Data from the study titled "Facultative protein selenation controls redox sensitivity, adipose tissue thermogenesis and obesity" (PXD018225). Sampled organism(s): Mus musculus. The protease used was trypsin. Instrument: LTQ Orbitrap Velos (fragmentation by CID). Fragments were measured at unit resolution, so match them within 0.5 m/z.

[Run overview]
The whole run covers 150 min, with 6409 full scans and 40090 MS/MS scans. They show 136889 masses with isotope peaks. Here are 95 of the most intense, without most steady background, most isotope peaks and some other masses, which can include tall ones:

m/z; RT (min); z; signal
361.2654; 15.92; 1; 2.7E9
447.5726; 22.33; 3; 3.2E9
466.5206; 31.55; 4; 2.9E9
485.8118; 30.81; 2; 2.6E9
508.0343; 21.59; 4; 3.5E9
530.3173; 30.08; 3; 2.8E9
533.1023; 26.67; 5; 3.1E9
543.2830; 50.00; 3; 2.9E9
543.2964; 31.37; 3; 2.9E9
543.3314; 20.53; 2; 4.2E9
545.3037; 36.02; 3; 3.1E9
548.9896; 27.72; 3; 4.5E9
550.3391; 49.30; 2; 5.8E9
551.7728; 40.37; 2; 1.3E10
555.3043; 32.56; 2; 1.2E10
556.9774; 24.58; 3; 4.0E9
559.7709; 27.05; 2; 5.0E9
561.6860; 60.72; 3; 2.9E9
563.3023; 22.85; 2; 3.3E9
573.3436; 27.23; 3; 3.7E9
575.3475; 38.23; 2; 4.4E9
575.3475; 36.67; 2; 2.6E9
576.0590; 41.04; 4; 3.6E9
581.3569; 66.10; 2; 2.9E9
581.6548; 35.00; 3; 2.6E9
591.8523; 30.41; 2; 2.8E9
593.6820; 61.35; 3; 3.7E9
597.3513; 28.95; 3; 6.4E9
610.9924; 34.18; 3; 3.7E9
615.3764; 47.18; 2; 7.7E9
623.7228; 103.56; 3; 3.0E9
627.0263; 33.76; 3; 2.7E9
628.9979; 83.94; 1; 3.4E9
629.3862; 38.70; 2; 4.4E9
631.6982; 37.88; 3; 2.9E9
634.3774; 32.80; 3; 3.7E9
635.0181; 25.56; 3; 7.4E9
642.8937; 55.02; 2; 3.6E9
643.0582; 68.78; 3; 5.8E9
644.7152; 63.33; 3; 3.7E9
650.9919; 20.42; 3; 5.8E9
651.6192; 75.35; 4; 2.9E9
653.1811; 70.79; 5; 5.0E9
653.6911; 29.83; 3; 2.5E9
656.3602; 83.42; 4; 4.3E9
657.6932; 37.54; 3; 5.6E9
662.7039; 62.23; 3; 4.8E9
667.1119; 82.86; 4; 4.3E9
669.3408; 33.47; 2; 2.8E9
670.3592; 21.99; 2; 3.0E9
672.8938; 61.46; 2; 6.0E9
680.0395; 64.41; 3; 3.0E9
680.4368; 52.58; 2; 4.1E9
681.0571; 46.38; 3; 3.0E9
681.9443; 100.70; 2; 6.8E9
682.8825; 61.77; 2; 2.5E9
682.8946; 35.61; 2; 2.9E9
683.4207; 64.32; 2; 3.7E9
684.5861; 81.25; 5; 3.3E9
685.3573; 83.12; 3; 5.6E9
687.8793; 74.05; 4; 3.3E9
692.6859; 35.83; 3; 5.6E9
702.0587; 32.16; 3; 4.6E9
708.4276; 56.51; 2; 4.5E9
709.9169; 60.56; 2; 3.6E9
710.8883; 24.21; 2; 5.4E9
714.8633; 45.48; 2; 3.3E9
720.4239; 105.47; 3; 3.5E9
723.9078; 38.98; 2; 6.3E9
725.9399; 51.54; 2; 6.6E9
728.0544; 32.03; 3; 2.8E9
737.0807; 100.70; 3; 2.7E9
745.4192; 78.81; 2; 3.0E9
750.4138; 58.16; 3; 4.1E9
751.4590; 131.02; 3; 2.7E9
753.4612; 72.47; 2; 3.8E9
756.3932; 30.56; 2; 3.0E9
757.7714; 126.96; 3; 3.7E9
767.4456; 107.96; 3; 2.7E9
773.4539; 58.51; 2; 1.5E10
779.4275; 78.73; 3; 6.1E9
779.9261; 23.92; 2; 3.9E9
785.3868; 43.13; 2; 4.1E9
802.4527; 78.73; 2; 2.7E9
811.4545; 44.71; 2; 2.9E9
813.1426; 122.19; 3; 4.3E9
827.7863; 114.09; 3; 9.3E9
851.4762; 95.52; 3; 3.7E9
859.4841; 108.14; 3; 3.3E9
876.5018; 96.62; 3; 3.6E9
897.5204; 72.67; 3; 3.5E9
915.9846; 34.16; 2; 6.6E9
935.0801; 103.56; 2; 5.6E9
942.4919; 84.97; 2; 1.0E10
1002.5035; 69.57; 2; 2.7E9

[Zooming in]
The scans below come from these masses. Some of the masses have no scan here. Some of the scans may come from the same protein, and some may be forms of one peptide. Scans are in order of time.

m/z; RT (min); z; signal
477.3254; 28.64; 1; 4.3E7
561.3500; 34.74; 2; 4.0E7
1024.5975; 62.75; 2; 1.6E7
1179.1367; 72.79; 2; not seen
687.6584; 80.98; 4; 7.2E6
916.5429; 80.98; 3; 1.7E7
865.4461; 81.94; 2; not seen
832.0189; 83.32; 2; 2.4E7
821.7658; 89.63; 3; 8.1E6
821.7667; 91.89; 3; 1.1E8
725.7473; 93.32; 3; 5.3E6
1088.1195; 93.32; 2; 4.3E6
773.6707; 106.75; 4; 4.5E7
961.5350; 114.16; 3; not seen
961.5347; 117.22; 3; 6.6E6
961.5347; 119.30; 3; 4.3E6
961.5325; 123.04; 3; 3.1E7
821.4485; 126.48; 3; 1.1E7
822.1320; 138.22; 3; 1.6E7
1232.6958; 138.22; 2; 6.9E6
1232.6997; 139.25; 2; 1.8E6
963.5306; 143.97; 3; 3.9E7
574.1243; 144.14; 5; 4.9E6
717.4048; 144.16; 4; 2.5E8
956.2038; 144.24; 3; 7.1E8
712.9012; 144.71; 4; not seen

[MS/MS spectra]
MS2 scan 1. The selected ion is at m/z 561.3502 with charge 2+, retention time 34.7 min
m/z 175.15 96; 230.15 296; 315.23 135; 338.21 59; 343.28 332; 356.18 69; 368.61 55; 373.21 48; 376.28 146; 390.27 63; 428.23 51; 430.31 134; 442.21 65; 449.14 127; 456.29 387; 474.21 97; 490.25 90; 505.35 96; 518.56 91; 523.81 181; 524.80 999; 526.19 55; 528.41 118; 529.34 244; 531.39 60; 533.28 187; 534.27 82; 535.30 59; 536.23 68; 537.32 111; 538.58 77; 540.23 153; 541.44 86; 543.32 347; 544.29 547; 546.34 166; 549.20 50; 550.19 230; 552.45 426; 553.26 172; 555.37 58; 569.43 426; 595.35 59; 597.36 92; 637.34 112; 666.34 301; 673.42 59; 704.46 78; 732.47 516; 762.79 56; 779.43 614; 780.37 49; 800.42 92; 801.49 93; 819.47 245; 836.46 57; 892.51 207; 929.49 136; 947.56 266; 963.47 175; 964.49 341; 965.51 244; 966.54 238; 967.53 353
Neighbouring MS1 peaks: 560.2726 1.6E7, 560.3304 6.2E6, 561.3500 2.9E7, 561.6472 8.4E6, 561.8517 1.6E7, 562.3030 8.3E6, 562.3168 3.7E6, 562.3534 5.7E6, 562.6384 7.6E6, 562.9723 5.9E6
Fragment assignments: {"175.15": "y1+ +R", "553.26": "y4+ +YSQ", "666.34": "y5+ +L", "779.43": "y6+ +L", "343.28": "b1+ +(tmt)-L", "456.29": "b2+ +L", "569.43": "b3+ +L", "732.47": "b4+ +Y", "819.47": "b5+ +S", "947.56": "b6+ +Q", "373.21": "y3-NH3+", "536.23": "y4-NH3+", "801.49": "b5-H2O+", "929.49": "b6-H2O+", "315.23": "a1+", "428.23": "a2+", "704.46": "a4+", "552.45": "parent-H2O++", "780.37": "y6+ M+1"}
First choice: (tmt)-LLLYSQR - high
Protein: Phospholipid-transporting ATPase ABCA1 (Abca1, P41233)

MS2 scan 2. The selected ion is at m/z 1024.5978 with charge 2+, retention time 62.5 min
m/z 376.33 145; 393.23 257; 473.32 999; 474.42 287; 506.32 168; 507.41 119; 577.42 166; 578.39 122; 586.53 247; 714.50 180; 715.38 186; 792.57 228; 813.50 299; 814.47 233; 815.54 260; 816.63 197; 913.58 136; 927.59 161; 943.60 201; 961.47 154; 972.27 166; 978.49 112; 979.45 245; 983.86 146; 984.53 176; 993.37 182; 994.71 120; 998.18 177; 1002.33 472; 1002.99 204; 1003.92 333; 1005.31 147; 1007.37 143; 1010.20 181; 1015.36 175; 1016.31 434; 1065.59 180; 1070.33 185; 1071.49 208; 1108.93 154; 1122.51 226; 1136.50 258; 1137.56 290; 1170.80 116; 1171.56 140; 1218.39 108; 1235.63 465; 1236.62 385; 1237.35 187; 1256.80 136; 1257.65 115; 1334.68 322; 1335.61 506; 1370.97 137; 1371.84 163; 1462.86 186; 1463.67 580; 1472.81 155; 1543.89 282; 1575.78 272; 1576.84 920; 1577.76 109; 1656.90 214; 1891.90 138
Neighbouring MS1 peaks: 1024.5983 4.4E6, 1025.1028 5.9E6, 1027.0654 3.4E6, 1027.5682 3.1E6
Fragment assignments: {"376.33": "y1+ +K(tmt)", "473.32": "y2+ +P", "586.53": "y3+ +L", "714.50": "y4+ +Q", "813.50": "y5+ +V", "1256.80": "y10+", "393.23": "b1+ +(tmt)-Y", "506.32": "b2+ +I", "577.42": "b3+ +A", "792.57": "b5+ +TN", "978.49": "b7+ +GE", "1065.59": "b8+ +S", "1136.50": "b9+ +A", "1235.63": "b10+ +V", "1334.68": "b11+ +V", "1462.86": "b12+ +Q", "1575.78": "b13+ +L", "961.47": "b7-NH3+", "474.42": "y2+ M+1", "1236.62": "b10+ M+1", "1257.65": "y10+ M+1"}
First choice: (tmt)-YIATNGESAVVQLPK(tmt) - high
Protein: Eukaryotic translation initiation factor 2A (Eif2a, Q8BJW6)

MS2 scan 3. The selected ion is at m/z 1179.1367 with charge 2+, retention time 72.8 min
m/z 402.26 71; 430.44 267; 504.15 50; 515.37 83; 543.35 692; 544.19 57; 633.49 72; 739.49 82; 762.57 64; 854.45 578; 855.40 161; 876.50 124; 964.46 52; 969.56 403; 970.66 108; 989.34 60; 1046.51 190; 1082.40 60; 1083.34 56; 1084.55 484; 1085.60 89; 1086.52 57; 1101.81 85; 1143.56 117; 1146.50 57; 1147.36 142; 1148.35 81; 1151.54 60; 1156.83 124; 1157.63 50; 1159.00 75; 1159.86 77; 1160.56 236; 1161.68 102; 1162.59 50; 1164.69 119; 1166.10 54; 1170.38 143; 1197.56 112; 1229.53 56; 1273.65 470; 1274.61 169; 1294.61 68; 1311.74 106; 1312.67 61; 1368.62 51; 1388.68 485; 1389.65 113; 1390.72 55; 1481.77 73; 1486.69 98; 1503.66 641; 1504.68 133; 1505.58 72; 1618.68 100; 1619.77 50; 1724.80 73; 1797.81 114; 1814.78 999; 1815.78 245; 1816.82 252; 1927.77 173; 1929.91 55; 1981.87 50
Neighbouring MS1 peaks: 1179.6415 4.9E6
Fragment assignments: {"504.15": "y2+ +QK(tmt)", "633.49": "y3+ +E", "762.57": "y4+ +E", "876.50": "y5+ +N", "1046.51": "y7+ +GL", "1160.56": "y8+ +N", "1273.65": "y9+ +I", "1388.68": "y10+ +D", "1503.66": "y11+ +D", "1618.68": "y12+ +D", "1814.78": "y14+ +PV", "1927.77": "y15+ +L", "964.46": "y15++", "430.44": "b2+ +(tmt)-SI", "543.35": "b3+ +L", "739.49": "b5+ +PV", "854.45": "b6+ +D", "969.56": "b7+ +D", "1084.55": "b8+ +D", "1197.56": "b9+ +I", "1311.74": "b10+ +N", "1368.62": "b11+ +G", "1481.77": "b12+ +L", "1724.80": "b14+ +NE", "1981.87": "b16+ +EQ", "1143.56": "y8-NH3+", "1486.69": "y11-NH3+", "1797.81": "y14-NH3+", "1294.61": "b10-NH3+", "402.26": "a2+", "515.37": "a3+", "1170.38": "parent-H2O++", "544.19": "b3+ M+1", "855.40": "b6+ M+1", "970.66": "b7+ M+1", "1085.60": "b8+ M+1", "1161.68": "y8+ M+1", "1274.61": "y9+ M+1", "1312.67": "b10+ M+1", "1389.65": "y10+ M+1", "1504.68": "y11+ M+1", "1619.77": "y12+ M+1", "1815.78": "y14+ M+1"}
First choice: (tmt)-SILPVDDDINGLNEEQK(tmt) - high
Protein: Isovaleryl-CoA dehydrogenase, mitochondrial (Ivd, Q9JHI5)

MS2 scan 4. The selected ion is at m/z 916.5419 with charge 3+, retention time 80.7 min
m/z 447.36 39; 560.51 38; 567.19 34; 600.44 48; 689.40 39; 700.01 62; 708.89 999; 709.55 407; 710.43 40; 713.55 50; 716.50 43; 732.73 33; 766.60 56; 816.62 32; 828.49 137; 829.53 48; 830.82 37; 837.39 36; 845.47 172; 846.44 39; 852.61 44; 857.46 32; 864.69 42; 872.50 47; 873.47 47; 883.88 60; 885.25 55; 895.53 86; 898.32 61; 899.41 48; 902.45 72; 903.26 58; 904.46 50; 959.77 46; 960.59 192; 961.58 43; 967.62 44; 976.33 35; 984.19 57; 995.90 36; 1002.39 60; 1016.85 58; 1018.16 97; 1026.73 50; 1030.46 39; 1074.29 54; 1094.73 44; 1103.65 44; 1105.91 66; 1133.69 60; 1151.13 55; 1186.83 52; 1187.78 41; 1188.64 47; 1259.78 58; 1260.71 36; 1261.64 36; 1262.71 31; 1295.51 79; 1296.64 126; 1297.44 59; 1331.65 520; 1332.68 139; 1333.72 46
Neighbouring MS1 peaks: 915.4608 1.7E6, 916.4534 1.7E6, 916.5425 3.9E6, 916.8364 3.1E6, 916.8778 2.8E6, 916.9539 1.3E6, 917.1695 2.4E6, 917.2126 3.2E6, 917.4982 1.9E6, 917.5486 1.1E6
Fragment assignments: {"447.36": "y2+ +AK(tmt)", "689.40": "y4+ +EL", "1133.69": "y6+ +SK(tmt)", "708.89": "y9++ +PSV", "766.60": "y10++ +D", "960.59": "y14++", "1018.16": "y15++ +D", "600.44": "b4+", "713.55": "b5+ +I", "828.49": "b6+ +D", "1002.39": "b8+ +SS", "1103.65": "b9+ +T", "1331.65": "b11+ +ID", "1094.73": "b17++", "1151.13": "b18++ +L", "829.53": "b6+ M+1", "1332.68": "b11+ M+1"}
First choice: (tmt)-GSLLIDSSTIDPSVSK(tmt)ELAK(tmt) - high
Protein: 3-hydroxyisobutyrate dehydrogenase, mitochondrial (Hibadh, Q99L13)

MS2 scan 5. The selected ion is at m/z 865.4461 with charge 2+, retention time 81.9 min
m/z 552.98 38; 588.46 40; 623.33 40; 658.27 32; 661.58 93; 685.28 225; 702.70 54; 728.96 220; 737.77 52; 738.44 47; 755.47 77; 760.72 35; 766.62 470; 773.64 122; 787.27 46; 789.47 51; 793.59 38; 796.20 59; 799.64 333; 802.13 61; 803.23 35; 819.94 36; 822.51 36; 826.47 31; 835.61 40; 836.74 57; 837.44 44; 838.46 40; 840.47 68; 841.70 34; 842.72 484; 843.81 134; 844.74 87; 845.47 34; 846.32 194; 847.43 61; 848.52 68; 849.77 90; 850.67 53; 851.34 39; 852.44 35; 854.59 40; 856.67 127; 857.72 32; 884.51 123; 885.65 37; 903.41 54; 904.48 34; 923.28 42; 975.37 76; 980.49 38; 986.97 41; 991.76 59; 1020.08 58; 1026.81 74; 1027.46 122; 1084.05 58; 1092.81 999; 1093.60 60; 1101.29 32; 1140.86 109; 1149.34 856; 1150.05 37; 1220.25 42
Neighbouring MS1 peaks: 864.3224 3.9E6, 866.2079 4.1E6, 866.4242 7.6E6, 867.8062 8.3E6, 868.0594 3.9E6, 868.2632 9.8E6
Fragment assignments: {"755.47": "y7+", "884.51": "y8+ +E", "846.32": "b4+", "975.37": "b5+ +E", "738.44": "y7-NH3+", "856.67": "parent-H2O++", "847.43": "b4+ M+1", "885.65": "y8+ M+1"}
First choice: (tmt)-SC(nem)WDEPLSIAVR - fairly high
Protein: Acyl-coenzyme A thioesterase 2, mitochondrial (Acot2, Q9QYR9) (or a close relative)

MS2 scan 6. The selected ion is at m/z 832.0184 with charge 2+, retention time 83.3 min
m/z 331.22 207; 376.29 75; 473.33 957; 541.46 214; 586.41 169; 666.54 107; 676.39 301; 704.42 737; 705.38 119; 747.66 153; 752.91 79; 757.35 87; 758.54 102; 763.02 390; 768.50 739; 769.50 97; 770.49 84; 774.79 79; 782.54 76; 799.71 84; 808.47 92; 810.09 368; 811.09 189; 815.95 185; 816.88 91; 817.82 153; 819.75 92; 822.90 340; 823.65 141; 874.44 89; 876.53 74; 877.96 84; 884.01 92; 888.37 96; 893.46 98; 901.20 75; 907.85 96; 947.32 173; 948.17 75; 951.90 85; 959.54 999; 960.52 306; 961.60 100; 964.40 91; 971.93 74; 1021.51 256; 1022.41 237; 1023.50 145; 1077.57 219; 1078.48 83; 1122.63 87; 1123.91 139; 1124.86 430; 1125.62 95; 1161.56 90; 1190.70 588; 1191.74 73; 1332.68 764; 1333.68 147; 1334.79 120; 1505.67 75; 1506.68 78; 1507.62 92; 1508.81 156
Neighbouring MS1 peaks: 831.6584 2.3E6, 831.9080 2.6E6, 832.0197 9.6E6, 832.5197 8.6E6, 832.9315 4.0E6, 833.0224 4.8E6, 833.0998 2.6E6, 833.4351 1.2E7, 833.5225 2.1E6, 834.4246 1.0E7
Fragment assignments: {"376.29": "y1+ +K(tmt)", "473.33": "y2+ +P", "586.41": "y3+ +L", "959.54": "y6+ +PYL", "1122.63": "y7+ +Y", "1332.68": "y9+ +PL", "331.22": "b1+ +(tmt)-T", "541.46": "b3+ +PL", "704.42": "b4+ +Y", "964.40": "b6+ +PY", "1077.57": "b7+ +L", "1190.70": "b8+ +L", "676.39": "a4+", "822.90": "parent-H2O++", "705.38": "b4+ M+1", "960.52": "y6+ M+1", "1078.48": "b7+ M+1", "1191.74": "b8+ M+1", "1333.68": "y9+ M+1"}
First choice: (tmt)-TPLYPYLLPK(tmt) - high
Protein: Phospholipase D2 (Pld2, P97813)

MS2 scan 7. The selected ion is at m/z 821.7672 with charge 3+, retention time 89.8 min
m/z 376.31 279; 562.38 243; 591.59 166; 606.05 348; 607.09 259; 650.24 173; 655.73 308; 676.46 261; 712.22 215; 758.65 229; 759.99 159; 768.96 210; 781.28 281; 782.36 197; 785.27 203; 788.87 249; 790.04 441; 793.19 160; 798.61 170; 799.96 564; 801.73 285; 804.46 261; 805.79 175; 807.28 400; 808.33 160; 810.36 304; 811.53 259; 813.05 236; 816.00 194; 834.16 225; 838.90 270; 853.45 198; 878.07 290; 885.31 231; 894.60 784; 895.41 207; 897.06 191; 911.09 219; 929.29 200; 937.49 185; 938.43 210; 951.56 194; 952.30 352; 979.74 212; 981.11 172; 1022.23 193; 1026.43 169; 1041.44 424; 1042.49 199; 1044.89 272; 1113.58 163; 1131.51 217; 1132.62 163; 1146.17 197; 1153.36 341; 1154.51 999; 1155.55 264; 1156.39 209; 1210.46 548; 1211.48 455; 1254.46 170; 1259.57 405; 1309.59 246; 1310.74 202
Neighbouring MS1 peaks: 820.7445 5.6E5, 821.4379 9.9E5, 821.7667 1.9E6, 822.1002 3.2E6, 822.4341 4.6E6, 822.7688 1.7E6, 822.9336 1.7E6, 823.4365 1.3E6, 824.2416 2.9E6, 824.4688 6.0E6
Fragment assignments: {"376.31": "y1+ +K(tmt)", "562.38": "y2+ +W", "676.46": "y3+ +N", "1153.36": "y7+", "1210.46": "y8+ +G", "606.05": "y8++", "1309.59": "y9+ +V", "712.22": "y10++ +L", "785.27": "y11++ +F", "781.28": "b5+", "1041.44": "b7+ +LF", "1154.51": "b8+ +L", "894.60": "b14++", "951.56": "b15++ +N", "1044.89": "b16++ +W", "655.73": "b10++ or y9++", "816.00": "parent-H2O+++", "1042.49": "b7+ M+1", "1155.55": "b8+ M+1", "1211.48": "y8+ M+1"}
First choice: (tmt)-SDTTFLFLVGQD(-h2o)DHNWK(tmt) - low; alternatively (tmt)-SDTTFLFLVGQDD(-h2o)HNWK(tmt) - very low
The site of the modification is ambiguous.
Protein: Acyl-coenzyme A thioesterase 2, mitochondrial (Acot2, Q9QYR9) (or a close relative)

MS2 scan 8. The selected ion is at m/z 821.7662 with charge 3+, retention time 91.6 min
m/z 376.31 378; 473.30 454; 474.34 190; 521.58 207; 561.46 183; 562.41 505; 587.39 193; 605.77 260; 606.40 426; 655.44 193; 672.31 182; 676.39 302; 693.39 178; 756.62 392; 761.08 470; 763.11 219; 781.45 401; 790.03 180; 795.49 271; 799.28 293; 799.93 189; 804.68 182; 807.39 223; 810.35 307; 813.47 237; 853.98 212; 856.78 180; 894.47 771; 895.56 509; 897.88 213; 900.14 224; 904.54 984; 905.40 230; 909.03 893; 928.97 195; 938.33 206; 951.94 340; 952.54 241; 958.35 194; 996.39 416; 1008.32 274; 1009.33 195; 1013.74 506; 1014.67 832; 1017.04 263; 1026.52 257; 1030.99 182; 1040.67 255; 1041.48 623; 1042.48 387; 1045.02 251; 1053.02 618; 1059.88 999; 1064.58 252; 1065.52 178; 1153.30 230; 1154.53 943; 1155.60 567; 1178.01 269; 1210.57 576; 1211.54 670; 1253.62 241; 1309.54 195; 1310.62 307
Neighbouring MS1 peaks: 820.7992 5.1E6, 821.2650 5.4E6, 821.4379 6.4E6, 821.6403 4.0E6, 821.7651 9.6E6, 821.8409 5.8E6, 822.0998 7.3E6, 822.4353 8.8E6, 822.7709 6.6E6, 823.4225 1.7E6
Fragment assignments: {"376.31": "y1+ +K(tmt)", "562.41": "y2+ +W", "676.39": "y3+ +N", "813.47": "y4+ +H", "1153.30": "y7+ +QD(-h2o)D", "1210.57": "y8+ +G", "605.77": "y8++", "1309.54": "y9+ +V", "655.44": "y9++", "781.45": "b5+", "1041.48": "b7+ +LF", "1154.53": "b8+ +L", "1253.62": "b9+ +V", "1310.62": "b10+ +G", "951.94": "b15++", "795.49": "y4-H2O+", "894.47": "b6+ or b14++", "1042.48": "b7+ M+1", "1155.60": "b8+ M+1"}
First choice: (tmt)-SDTTFLFLVGQD(-h2o)DHNWK(tmt) - medium; alternatively (tmt)-SDTTFLFLVGQDD(-h2o)HNWK(tmt) - very low
The site of the modification is ambiguous.
Protein: Acyl-coenzyme A thioesterase 2, mitochondrial (Acot2, Q9QYR9) (or a close relative)

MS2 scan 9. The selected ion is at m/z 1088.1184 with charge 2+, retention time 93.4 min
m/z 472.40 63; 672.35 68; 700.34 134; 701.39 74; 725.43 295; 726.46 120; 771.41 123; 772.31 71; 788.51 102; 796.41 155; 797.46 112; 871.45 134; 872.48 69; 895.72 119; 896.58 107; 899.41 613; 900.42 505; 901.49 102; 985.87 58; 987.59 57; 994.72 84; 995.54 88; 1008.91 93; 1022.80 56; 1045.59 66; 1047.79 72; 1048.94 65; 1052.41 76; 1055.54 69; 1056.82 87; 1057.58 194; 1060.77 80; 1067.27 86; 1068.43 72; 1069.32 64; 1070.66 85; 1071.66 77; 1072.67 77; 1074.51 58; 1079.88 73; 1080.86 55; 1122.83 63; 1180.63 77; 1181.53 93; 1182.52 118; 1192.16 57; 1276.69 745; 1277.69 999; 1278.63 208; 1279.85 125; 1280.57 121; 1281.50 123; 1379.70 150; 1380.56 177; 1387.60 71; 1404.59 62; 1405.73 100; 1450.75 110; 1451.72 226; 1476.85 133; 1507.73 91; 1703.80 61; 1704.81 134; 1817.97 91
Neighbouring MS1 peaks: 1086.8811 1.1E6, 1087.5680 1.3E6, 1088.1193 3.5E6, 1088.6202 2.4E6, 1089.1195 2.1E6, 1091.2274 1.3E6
Fragment assignments: {"725.43": "y7+", "796.41": "y8+ +A", "895.72": "y9+ +V", "994.72": "y10+ +V", "1276.69": "y13+ +PGQ", "1703.80": "y16+ +C(nem)AQ", "472.40": "b2+ +(tmt)-EL", "700.34": "b3+ +C(nem)", "771.41": "b4+ +A", "899.41": "b5+ +Q", "1181.53": "b8+ +PGQ", "1280.57": "b9+ +V", "1379.70": "b10+ +V", "1450.75": "b11+ +A", "672.35": "a3+", "871.45": "a5+", "701.39": "b3+ M+1", "726.46": "y7+ M+1", "772.31": "b4+ M+1", "1281.50": "b9+ M+1"}
First choice: (tmt)-ELC(nem)AQPGQVVAPGALLVR - high
Protein: RNA polymerase II subunit A C-terminal domain phosphatase (Ctdp1, Q7TSG2)

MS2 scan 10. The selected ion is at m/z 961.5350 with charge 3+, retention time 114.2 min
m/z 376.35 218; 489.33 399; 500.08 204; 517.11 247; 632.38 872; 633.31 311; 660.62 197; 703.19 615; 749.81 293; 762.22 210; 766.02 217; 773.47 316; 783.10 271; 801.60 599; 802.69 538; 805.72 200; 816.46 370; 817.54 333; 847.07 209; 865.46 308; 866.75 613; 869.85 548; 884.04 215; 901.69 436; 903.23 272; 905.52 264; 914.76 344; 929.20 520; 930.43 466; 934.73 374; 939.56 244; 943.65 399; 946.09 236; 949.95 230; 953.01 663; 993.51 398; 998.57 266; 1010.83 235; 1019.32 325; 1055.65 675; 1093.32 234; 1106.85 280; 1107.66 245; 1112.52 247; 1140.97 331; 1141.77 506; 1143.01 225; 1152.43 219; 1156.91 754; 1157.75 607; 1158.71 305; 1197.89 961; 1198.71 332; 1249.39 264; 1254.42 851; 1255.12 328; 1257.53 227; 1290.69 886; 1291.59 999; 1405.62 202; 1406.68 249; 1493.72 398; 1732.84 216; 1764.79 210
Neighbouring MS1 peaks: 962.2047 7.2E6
Fragment assignments: {"376.35": "y1+ +K(tmt)", "489.33": "y2+ +L", "773.47": "y5+ +NGI", "901.69": "y7+ +GA", "949.95": "y16++", "993.51": "y17++ +S", "801.60": "b5+", "703.19": "b11++", "866.75": "b14++ +VEV", "1055.65": "b18++", "1112.52": "b19++ +N", "1140.97": "b20++ +G", "1197.89": "b21++ +I", "1254.42": "b22++ +L"}
First choice: (tmt)-IITMLPSSM(ox)NAVEVYSGANGILK(tmt) - medium; alternatively (tmt)-IITM(ox)LPSSMNAVEVYSGANGILK(tmt) - very low
The site of the modification is ambiguous.
Protein: 3-hydroxyisobutyrate dehydrogenase, mitochondrial (Hibadh, Q99L13)

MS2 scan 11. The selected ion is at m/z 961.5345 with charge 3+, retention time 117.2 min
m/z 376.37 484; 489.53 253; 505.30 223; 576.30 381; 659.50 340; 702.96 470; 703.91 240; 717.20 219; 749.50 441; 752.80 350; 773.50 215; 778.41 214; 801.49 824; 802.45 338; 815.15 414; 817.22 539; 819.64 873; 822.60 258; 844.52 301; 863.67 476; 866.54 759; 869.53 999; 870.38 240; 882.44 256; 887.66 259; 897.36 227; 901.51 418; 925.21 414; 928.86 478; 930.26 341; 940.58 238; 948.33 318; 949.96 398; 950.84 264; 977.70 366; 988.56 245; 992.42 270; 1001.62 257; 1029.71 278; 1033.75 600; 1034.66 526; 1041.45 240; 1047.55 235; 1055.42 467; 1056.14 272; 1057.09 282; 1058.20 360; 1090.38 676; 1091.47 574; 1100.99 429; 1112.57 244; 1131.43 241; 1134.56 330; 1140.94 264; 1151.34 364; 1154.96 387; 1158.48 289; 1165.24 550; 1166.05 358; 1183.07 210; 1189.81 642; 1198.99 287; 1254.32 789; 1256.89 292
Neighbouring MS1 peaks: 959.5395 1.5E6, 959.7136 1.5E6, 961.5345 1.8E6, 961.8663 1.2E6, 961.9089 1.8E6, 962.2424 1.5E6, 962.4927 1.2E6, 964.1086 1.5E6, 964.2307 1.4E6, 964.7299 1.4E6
Fragment assignments: {"376.37": "y1+ +K(tmt)", "489.53": "y2+ +L", "659.50": "y4+ +GI", "773.50": "y5+ +N", "844.52": "y6+ +A", "901.51": "y7+ +G", "988.56": "y8+ +S", "949.96": "y16++", "1041.45": "y18++ +PS", "801.49": "b5+", "702.96": "b11++", "752.80": "b12++ +V", "817.22": "b13++ +E", "866.54": "b14++ +V", "948.33": "b15++ +Y", "1055.42": "b18++ +SGA", "1112.57": "b19++ +N", "1140.94": "b20++ +G", "1254.32": "b22++ +IL", "940.58": "y16-H2O++", "802.45": "b5+ M+1"}
First choice: (tmt)-IITMLPSSM(ox)NAVEVYSGANGILK(tmt) - medium; alternatively (tmt)-IITM(ox)LPSSMNAVEVYSGANGILK(tmt) - very low
The site of the modification is ambiguous.
Protein: 3-hydroxyisobutyrate dehydrogenase, mitochondrial (Hibadh, Q99L13)

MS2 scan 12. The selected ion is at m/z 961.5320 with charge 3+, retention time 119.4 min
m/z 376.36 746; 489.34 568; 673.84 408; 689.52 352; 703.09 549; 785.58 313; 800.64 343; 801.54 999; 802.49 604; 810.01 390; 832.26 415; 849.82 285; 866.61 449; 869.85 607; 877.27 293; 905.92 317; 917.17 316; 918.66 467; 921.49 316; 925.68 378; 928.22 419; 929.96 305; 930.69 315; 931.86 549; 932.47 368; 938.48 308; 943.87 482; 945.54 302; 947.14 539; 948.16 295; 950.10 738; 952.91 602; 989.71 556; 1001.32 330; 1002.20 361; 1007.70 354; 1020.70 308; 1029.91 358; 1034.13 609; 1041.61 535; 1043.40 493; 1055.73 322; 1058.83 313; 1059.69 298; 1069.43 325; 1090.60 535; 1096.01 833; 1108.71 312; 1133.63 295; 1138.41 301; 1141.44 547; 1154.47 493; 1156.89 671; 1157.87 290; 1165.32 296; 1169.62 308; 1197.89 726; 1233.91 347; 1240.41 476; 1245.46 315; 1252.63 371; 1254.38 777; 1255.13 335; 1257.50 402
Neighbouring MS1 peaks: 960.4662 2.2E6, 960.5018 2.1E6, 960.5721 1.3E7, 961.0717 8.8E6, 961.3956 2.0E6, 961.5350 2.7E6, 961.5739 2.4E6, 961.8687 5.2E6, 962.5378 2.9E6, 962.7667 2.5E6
Fragment assignments: {"376.36": "y1+ +K(tmt)", "489.34": "y2+ +L", "905.92": "y15++", "1041.61": "y18++ +PSS", "801.54": "b5+", "703.09": "b11++", "866.61": "b14++ +VEV", "1055.73": "b18++", "1141.44": "b20++ +NG", "1197.89": "b21++ +I", "1254.38": "b22++ +L", "1133.63": "y9-H2O+", "802.49": "b5+ M+1"}
First choice: (tmt)-IITMLPSSM(ox)NAVEVYSGANGILK(tmt) - low
Protein: 3-hydroxyisobutyrate dehydrogenase, mitochondrial (Hibadh, Q99L13), if the peptide is right

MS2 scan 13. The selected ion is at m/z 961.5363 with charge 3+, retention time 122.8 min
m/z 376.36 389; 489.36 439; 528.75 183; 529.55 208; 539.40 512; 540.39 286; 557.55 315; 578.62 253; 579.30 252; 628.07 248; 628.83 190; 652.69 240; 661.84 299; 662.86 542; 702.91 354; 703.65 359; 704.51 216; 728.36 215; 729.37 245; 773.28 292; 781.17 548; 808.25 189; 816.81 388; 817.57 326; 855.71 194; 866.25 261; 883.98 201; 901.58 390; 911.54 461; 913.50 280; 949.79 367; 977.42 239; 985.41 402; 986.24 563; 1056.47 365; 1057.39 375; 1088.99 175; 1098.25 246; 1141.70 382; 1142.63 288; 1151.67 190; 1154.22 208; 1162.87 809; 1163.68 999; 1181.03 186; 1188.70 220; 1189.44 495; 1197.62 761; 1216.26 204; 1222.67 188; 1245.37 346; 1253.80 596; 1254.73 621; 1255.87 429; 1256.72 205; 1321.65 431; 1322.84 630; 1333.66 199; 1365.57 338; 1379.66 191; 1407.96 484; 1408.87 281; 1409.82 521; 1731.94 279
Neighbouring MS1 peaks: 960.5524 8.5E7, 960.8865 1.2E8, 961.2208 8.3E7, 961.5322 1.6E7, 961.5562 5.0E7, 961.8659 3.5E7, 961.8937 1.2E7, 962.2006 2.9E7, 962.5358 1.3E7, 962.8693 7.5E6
Fragment assignments: {"376.36": "y1+ +K(tmt)", "489.36": "y2+ +L", "773.28": "y5+ +NGI", "901.58": "y7+ +GA", "1151.67": "y9+ +YS", "1379.66": "y11+ +EV", "985.41": "y17++", "1163.68": "y20++ +M(ox)LP", "557.55": "b3+ +(tmt)-IIT", "1333.66": "b10+", "702.91": "b11++ +A", "816.81": "b13++ +VE", "1731.94": "b14+ +V", "1197.62": "b21++", "539.40": "b3-H2O+", "1188.70": "b21-H2O++", "1245.37": "b22-H2O++", "529.55": "a3+"}
First choice: (tmt)-IITM(ox)LPSSMNAVEVYSGANGILK(tmt) - fairly high; alternatively (tmt)-IITMLPSSM(ox)NAVEVYSGANGILK(tmt) - very low
The site of the modification is ambiguous.
Protein: 3-hydroxyisobutyrate dehydrogenase, mitochondrial (Hibadh, Q99L13)

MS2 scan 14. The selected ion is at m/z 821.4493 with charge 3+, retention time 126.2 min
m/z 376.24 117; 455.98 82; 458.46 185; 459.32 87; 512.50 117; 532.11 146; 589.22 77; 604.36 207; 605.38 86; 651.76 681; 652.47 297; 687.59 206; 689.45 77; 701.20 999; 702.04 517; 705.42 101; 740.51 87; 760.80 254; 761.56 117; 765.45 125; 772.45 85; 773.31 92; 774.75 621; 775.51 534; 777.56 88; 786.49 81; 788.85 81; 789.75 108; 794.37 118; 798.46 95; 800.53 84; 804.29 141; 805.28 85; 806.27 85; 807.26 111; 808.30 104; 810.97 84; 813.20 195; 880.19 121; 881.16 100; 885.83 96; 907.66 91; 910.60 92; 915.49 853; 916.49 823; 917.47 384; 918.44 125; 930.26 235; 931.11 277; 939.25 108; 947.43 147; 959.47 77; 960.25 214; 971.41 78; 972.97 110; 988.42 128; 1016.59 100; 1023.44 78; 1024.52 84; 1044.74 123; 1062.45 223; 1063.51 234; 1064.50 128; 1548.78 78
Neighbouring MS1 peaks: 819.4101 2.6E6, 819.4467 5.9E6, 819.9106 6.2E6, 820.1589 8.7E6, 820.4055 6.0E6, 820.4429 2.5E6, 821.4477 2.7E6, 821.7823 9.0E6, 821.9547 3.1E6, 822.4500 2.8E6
Fragment assignments: {"376.24": "y1+ +K(tmt)", "604.36": "y2+ +C(nem)", "915.49": "y5+ +PDV", "458.46": "y5++", "1062.45": "y6+ +F", "910.60": "b6+", "455.98": "b6++", "1023.44": "b7+ +L", "512.50": "b7++", "651.76": "b9++ +YD", "701.20": "b10++ +V", "774.75": "b11++ +F", "765.45": "b11-H2O++", "605.38": "y2+ M+1"}
First choice: (tmt)-HGYPLILYDVFPDVC(nem)K(tmt) - high
Protein: 3-hydroxyisobutyrate dehydrogenase, mitochondrial (Hibadh, Q99L13)

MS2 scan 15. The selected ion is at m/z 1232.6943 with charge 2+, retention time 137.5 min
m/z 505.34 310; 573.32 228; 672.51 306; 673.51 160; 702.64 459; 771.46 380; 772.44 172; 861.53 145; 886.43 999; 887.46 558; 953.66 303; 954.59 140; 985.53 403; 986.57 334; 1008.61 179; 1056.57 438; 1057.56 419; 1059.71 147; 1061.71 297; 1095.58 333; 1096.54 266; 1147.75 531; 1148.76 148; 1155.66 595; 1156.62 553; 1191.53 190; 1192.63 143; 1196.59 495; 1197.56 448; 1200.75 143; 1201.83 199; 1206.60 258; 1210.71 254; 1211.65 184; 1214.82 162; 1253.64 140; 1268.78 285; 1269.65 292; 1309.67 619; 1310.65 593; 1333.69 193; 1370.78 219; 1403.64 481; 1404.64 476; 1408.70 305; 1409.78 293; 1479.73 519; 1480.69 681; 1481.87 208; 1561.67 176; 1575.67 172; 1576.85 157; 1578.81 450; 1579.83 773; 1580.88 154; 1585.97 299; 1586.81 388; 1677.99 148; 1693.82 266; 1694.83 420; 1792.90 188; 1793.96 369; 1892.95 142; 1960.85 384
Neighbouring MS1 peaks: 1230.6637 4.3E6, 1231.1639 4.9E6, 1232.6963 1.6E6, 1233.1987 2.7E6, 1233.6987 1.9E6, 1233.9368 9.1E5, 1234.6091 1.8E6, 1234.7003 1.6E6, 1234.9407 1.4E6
Fragment assignments: {"505.34": "y2+ +EK(tmt)", "861.53": "y5+ +LQD", "1008.61": "y6+ +F", "1095.58": "y7+ +S", "1196.59": "y8+ +T", "1309.67": "y9+ +L", "1408.70": "y10+ +V", "1479.73": "y11+ +A", "1578.81": "y12+ +V", "1693.82": "y13+ +D", "1792.90": "y14+ +V", "573.32": "b3+ +(tmt)-NQT", "672.51": "b4+ +V", "771.46": "b5+ +V", "886.43": "b6+ +D", "985.53": "b7+ +V", "1056.57": "b8+ +A", "1155.66": "b9+ +V", "1268.78": "b10+ +L", "1586.81": "b13-NH3+", "673.51": "b4+ M+1", "772.44": "b5+ M+1", "887.46": "b6+ M+1", "1096.54": "y7+ M+1", "1197.56": "y8+ M+1", "1310.65": "y9+ M+1", "1409.78": "y10+ M+1"}
First choice: (tmt)-NQTVVDVAVLTSFLQDEK(tmt) - high
Protein: Phospholipid-transporting ATPase ABCA1 (Abca1, P41233)

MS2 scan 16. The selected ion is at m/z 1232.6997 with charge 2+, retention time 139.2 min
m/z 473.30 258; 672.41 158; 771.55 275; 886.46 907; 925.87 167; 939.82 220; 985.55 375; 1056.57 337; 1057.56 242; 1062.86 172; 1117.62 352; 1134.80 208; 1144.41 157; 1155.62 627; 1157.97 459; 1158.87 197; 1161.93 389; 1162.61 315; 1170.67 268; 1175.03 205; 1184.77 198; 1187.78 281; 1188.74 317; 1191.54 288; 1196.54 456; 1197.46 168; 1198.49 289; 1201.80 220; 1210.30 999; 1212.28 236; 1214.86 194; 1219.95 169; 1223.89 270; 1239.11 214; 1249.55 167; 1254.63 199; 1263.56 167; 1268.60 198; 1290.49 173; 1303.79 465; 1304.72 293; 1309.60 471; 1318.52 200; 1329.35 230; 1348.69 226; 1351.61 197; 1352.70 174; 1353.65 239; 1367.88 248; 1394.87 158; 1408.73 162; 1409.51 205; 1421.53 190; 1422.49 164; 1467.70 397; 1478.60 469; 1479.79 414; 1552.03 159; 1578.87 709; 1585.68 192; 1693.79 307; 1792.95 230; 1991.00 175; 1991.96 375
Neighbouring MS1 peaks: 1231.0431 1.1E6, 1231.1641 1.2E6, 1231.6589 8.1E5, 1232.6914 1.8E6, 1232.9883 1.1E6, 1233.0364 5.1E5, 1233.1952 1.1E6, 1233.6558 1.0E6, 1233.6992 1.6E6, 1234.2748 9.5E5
The same precursor as scan 15, but 2 min later. Shared peaks include scan 15's b10+, y8+, y9+, y10+, y11+, y12+, y13+ and y14+.
Fragment assignments: {"1196.54": "y8+", "1309.60": "y9+ +L", "1408.73": "y10+ +V", "1479.79": "y11+ +A", "1578.87": "y12+ +V", "1693.79": "y13+ +D", "1792.95": "y14+ +V", "672.41": "b4+", "771.55": "b5+ +V", "886.46": "b6+ +D", "985.55": "b7+ +V", "1056.57": "b8+ +A", "1155.62": "b9+ +V", "1268.60": "b10+ +L", "1223.89": "parent-H2O++", "1057.56": "b8+ M+1", "1197.46": "y8+ M+1"}
First choice: (tmt)-NQTVVDVAVLTSFLQDEK(tmt) - fairly high
Protein: Phospholipid-transporting ATPase ABCA1 (Abca1, P41233)

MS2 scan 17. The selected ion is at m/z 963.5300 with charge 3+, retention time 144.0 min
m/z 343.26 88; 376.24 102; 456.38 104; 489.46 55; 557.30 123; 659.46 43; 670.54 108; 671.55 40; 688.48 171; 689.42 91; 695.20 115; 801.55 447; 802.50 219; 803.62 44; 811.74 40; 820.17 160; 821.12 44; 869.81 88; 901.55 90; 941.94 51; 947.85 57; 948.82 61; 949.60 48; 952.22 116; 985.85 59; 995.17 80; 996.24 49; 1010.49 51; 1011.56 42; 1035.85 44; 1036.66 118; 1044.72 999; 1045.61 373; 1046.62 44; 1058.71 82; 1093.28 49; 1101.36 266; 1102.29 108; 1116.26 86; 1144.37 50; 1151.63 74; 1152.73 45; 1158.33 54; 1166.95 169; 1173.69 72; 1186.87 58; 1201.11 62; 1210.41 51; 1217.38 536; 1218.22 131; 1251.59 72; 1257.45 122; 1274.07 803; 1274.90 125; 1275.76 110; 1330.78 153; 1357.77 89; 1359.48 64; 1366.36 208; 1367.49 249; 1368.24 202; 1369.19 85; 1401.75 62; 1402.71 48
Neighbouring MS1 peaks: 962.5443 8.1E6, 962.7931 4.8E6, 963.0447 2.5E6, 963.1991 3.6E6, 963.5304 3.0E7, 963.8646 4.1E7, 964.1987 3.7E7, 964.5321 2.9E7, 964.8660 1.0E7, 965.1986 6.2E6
Compared with scan 13, the neutral mass is about 5.98 Da heavier. Recurring here: scan 13's b3+, y1+, y2+, y7+ and y9+. Shifted by that mass, divided by the ion's charge: scan 13's b13++ to 820.17, y20++ to 1166.95.
Fragment assignments: {"376.24": "y1+ +K(tmt)", "489.46": "y2+ +L", "659.46": "y4+ +GI", "901.55": "y7+ +GAN", "1151.63": "y9+ +YS", "1401.75": "y11+ +E(na)V", "1044.72": "y18++", "1101.36": "y19++ +L", "1166.95": "y20++ +M", "1217.38": "y21++ +T", "1274.07": "y22++ +I", "343.26": "b1+ +(tmt)-I", "456.38": "b2+ +I", "557.30": "b3+ +T", "688.48": "b4+ +M", "801.55": "b5+ +L", "695.20": "b11++", "820.17": "b13++ +VE(na)", "869.81": "b14++ +V", "1058.71": "b18++", "1144.37": "b20++ +NG", "1257.45": "b22++ +IL", "670.54": "b4-H2O+", "671.55": "b4-H2O+ M+1", "689.42": "b4+ M+1", "802.50": "b5+ M+1", "1152.73": "y9+ M+1", "1402.71": "y11+ M+1"}
First choice: (tmt)-IITMLPSSMNAVEVYSGANGILK(tmt) plus a sodium ion in place of a proton (+21.982 Da), site not determined - fairly high
Protein: 3-hydroxyisobutyrate dehydrogenase, mitochondrial (Hibadh, Q99L13)

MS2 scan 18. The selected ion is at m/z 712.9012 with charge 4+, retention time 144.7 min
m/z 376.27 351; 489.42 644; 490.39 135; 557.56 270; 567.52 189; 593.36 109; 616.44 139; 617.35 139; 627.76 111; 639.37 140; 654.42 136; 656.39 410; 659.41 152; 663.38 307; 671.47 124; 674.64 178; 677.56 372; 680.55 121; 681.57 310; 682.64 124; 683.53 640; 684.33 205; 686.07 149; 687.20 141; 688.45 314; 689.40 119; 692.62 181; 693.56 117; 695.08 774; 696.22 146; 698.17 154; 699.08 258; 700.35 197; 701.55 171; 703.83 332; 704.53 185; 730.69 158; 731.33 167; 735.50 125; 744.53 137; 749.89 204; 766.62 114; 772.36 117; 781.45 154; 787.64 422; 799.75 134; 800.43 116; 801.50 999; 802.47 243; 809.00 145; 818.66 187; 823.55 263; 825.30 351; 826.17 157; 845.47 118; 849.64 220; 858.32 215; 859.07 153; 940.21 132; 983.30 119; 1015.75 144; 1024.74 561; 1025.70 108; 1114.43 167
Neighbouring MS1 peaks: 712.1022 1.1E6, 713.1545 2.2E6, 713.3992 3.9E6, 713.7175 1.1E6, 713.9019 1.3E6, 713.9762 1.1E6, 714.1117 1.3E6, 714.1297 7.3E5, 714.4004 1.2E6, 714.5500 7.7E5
Compared with scan 17, this peptide measures about 39.99 Da lighter. Shared peaks include scan 17's b4+, b5+, b11++, y1+, y2+ and y4+. Shifted by that mass, divided by the ion's charge: that scan's y18++ to 1024.74.
Fragment assignments: {"376.27": "y1+ +K(tmt)", "489.42": "y2+ +L", "659.41": "y4+ +GI", "567.52": "y9++", "681.57": "y11++ +EV", "766.62": "y13++ +AV", "823.55": "y14++ +N", "1024.74": "y18++", "688.45": "b4+", "801.50": "b5+ +L", "695.08": "b11++", "744.53": "b12++ +V", "809.00": "b13++ +E", "940.21": "b15++ +VY", "686.07": "b11-H2O++", "849.64": "b14-H2O++", "490.39": "y2+ M+1", "689.40": "b4+ M+1", "802.47": "b5+ M+1"}
First choice: (tmt)-IITMLPSSMNAVEVYS(-h2o)GANGILK(tmt) - low; alternatively (tmt)-IITMLPSS(-h2o)MNAVEVYSGANGILK(tmt) - very low; alternatively (tmt)-IITMLPS(-h2o)SMNAVEVYSGANGILK(tmt) - very low; alternatively (tmt)-IITMLPSSMNAVE(-h2o)VYSGANGILK(tmt) - very low
The site of the modification is ambiguous.
Protein: 3-hydroxyisobutyrate dehydrogenase, mitochondrial (Hibadh, Q99L13), if the peptide is right

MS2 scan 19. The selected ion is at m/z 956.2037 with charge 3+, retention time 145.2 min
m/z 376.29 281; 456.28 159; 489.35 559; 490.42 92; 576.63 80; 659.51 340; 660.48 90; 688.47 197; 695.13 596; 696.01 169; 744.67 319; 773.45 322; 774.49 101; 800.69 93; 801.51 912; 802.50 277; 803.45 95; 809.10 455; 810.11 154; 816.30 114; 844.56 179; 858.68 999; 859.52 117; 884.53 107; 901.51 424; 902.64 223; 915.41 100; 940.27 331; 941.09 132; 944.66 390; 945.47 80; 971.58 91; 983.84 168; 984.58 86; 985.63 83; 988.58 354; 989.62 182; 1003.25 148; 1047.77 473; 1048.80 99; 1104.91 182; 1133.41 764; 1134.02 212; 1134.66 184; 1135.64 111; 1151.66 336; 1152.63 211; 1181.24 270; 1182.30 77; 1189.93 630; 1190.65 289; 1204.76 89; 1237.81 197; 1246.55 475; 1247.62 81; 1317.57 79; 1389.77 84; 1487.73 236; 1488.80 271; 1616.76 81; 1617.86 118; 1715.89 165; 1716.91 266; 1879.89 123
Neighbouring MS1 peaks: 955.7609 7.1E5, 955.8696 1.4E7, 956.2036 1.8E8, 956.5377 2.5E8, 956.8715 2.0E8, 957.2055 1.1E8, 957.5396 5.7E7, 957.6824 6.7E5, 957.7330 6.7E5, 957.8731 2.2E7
Relative to scan 13, this peptide measures about 16.00 Da lighter. Shared peaks include scan 13's y1+, y2+, y5+, y7+ and y9+. Moved by the same mass, divided by the ion's charge: scan 13's b10+ to 1317.57, b11++ to 695.13, b13++ to 809.10, b14+ to 1715.89, b21++ to 1189.93.
Fragment assignments: {"376.29": "y1+ +K(tmt)", "489.35": "y2+ +L", "659.51": "y4+ +GI", "773.45": "y5+ +N", "844.56": "y6+ +A", "901.51": "y7+ +G", "988.58": "y8+ +S", "1151.66": "y9+ +Y", "576.63": "y9++", "456.28": "b2+ +(tmt)-II", "688.47": "b4+ +TM", "801.51": "b5+ +L", "1317.57": "b10+", "695.13": "b11++ +A", "1487.73": "b12+ +V", "744.67": "b12++", "1616.76": "b13+ +E", "809.10": "b13++", "1715.89": "b14+ +V", "858.68": "b14++", "940.27": "b15++ +Y", "983.84": "b16++ +S", "1047.77": "b18++ +GA", "1104.91": "b19++ +N", "1133.41": "b20++ +G", "1189.93": "b21++ +I", "1246.55": "b22++ +L", "884.53": "y7-NH3+", "971.58": "y8-NH3+", "1003.25": "b17-H2O++", "490.42": "y2+ M+1", "660.48": "y4+ M+1", "774.49": "y5+ M+1", "802.50": "b5+ M+1", "902.64": "y7+ M+1", "989.62": "y8+ M+1", "1152.63": "y9+ M+1", "1488.80": "b12+ M+1"}
First choice: (tmt)-IITMLPSSMNAVEVYSGANGILK(tmt) - high
Protein: 3-hydroxyisobutyrate dehydrogenase, mitochondrial (Hibadh, Q99L13)

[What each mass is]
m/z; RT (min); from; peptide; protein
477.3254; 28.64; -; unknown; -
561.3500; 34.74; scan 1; (tmt)-LLLYSQR; Abca1
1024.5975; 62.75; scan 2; (tmt)-YIATNGESAVVQLPK(tmt); Eif2a
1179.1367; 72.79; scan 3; (tmt)-SILPVDDDINGLNEEQK(tmt); Ivd
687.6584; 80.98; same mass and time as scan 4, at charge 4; (tmt)-GSLLIDSSTIDPSVSK(tmt)ELAK(tmt); Hibadh
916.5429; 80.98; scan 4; (tmt)-GSLLIDSSTIDPSVSK(tmt)ELAK(tmt); Hibadh
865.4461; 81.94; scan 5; (tmt)-SC(nem)WDEPLSIAVR; Acot2 (or a close relative)
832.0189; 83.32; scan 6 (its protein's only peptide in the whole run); (tmt)-TPLYPYLLPK(tmt); Pld2 (rests on one peptide)
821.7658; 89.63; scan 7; (tmt)-SDTTFLFLVGQD(-h2o)DHNWK(tmt) (site uncertain); Acot2 (or a close relative)
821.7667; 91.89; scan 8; (tmt)-SDTTFLFLVGQD(-h2o)DHNWK(tmt) (site uncertain); Acot2 (or a close relative)
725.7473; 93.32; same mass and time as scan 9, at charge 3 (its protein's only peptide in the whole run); (tmt)-ELC(nem)AQPGQVVAPGALLVR; Ctdp1 (rests on one peptide)
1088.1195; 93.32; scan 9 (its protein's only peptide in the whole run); (tmt)-ELC(nem)AQPGQVVAPGALLVR; Ctdp1 (rests on one peptide)
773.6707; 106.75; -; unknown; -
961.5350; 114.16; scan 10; (tmt)-IITMLPSSM(ox)NAVEVYSGANGILK(tmt) (site uncertain); Hibadh
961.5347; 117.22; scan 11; (tmt)-IITMLPSSM(ox)NAVEVYSGANGILK(tmt) (site uncertain); Hibadh
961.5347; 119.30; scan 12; (tmt)-IITMLPSSM(ox)NAVEVYSGANGILK(tmt) (uncertain); Hibadh, if the peptide is right
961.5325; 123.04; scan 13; (tmt)-IITM(ox)LPSSMNAVEVYSGANGILK(tmt) (site uncertain); Hibadh
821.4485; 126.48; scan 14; (tmt)-HGYPLILYDVFPDVC(nem)K(tmt); Hibadh
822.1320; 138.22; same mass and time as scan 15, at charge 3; (tmt)-NQTVVDVAVLTSFLQDEK(tmt); Abca1
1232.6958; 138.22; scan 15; (tmt)-NQTVVDVAVLTSFLQDEK(tmt); Abca1
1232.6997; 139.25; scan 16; (tmt)-NQTVVDVAVLTSFLQDEK(tmt); Abca1
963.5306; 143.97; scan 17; (tmt)-IITMLPSSMNAVEVYSGANGILK(tmt) with a sodium ion in place of a proton (+21.982 Da) (unlocalised); Hibadh
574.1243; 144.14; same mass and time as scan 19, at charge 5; (tmt)-IITMLPSSMNAVEVYSGANGILK(tmt); Hibadh
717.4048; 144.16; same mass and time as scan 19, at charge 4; (tmt)-IITMLPSSMNAVEVYSGANGILK(tmt); Hibadh
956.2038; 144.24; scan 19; (tmt)-IITMLPSSMNAVEVYSGANGILK(tmt); Hibadh
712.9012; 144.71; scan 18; (tmt)-IITMLPSSMNAVEVYS(-h2o)GANGILK(tmt) (uncertain); Hibadh, if the peptide is right

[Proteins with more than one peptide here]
- Scans 1, 15 and 16: 2 peptides of Phospholipid-transporting ATPase ABCA1 (Abca1, P41233). These scans cover residues 112-118 and 2238-2255 of its 2261 residues.
- Scans 4, 10, 11, 13, 14, 17 and 19: 3 peptides of 3-hydroxyisobutyrate dehydrogenase, mitochondrial (Hibadh, Q99L13). These scans cover residues 60-75, 98-120 and 125-144 of its 335 residues. Scans 12 and 18 may belong here too.
- Scans 5, 7 and 8: 2 peptides of Acyl-coenzyme A thioesterase 2, mitochondrial (Acot2, Q9QYR9). These scans cover residues 54-65 and 353-369 of its 453 residues. Each could also come from a close relative.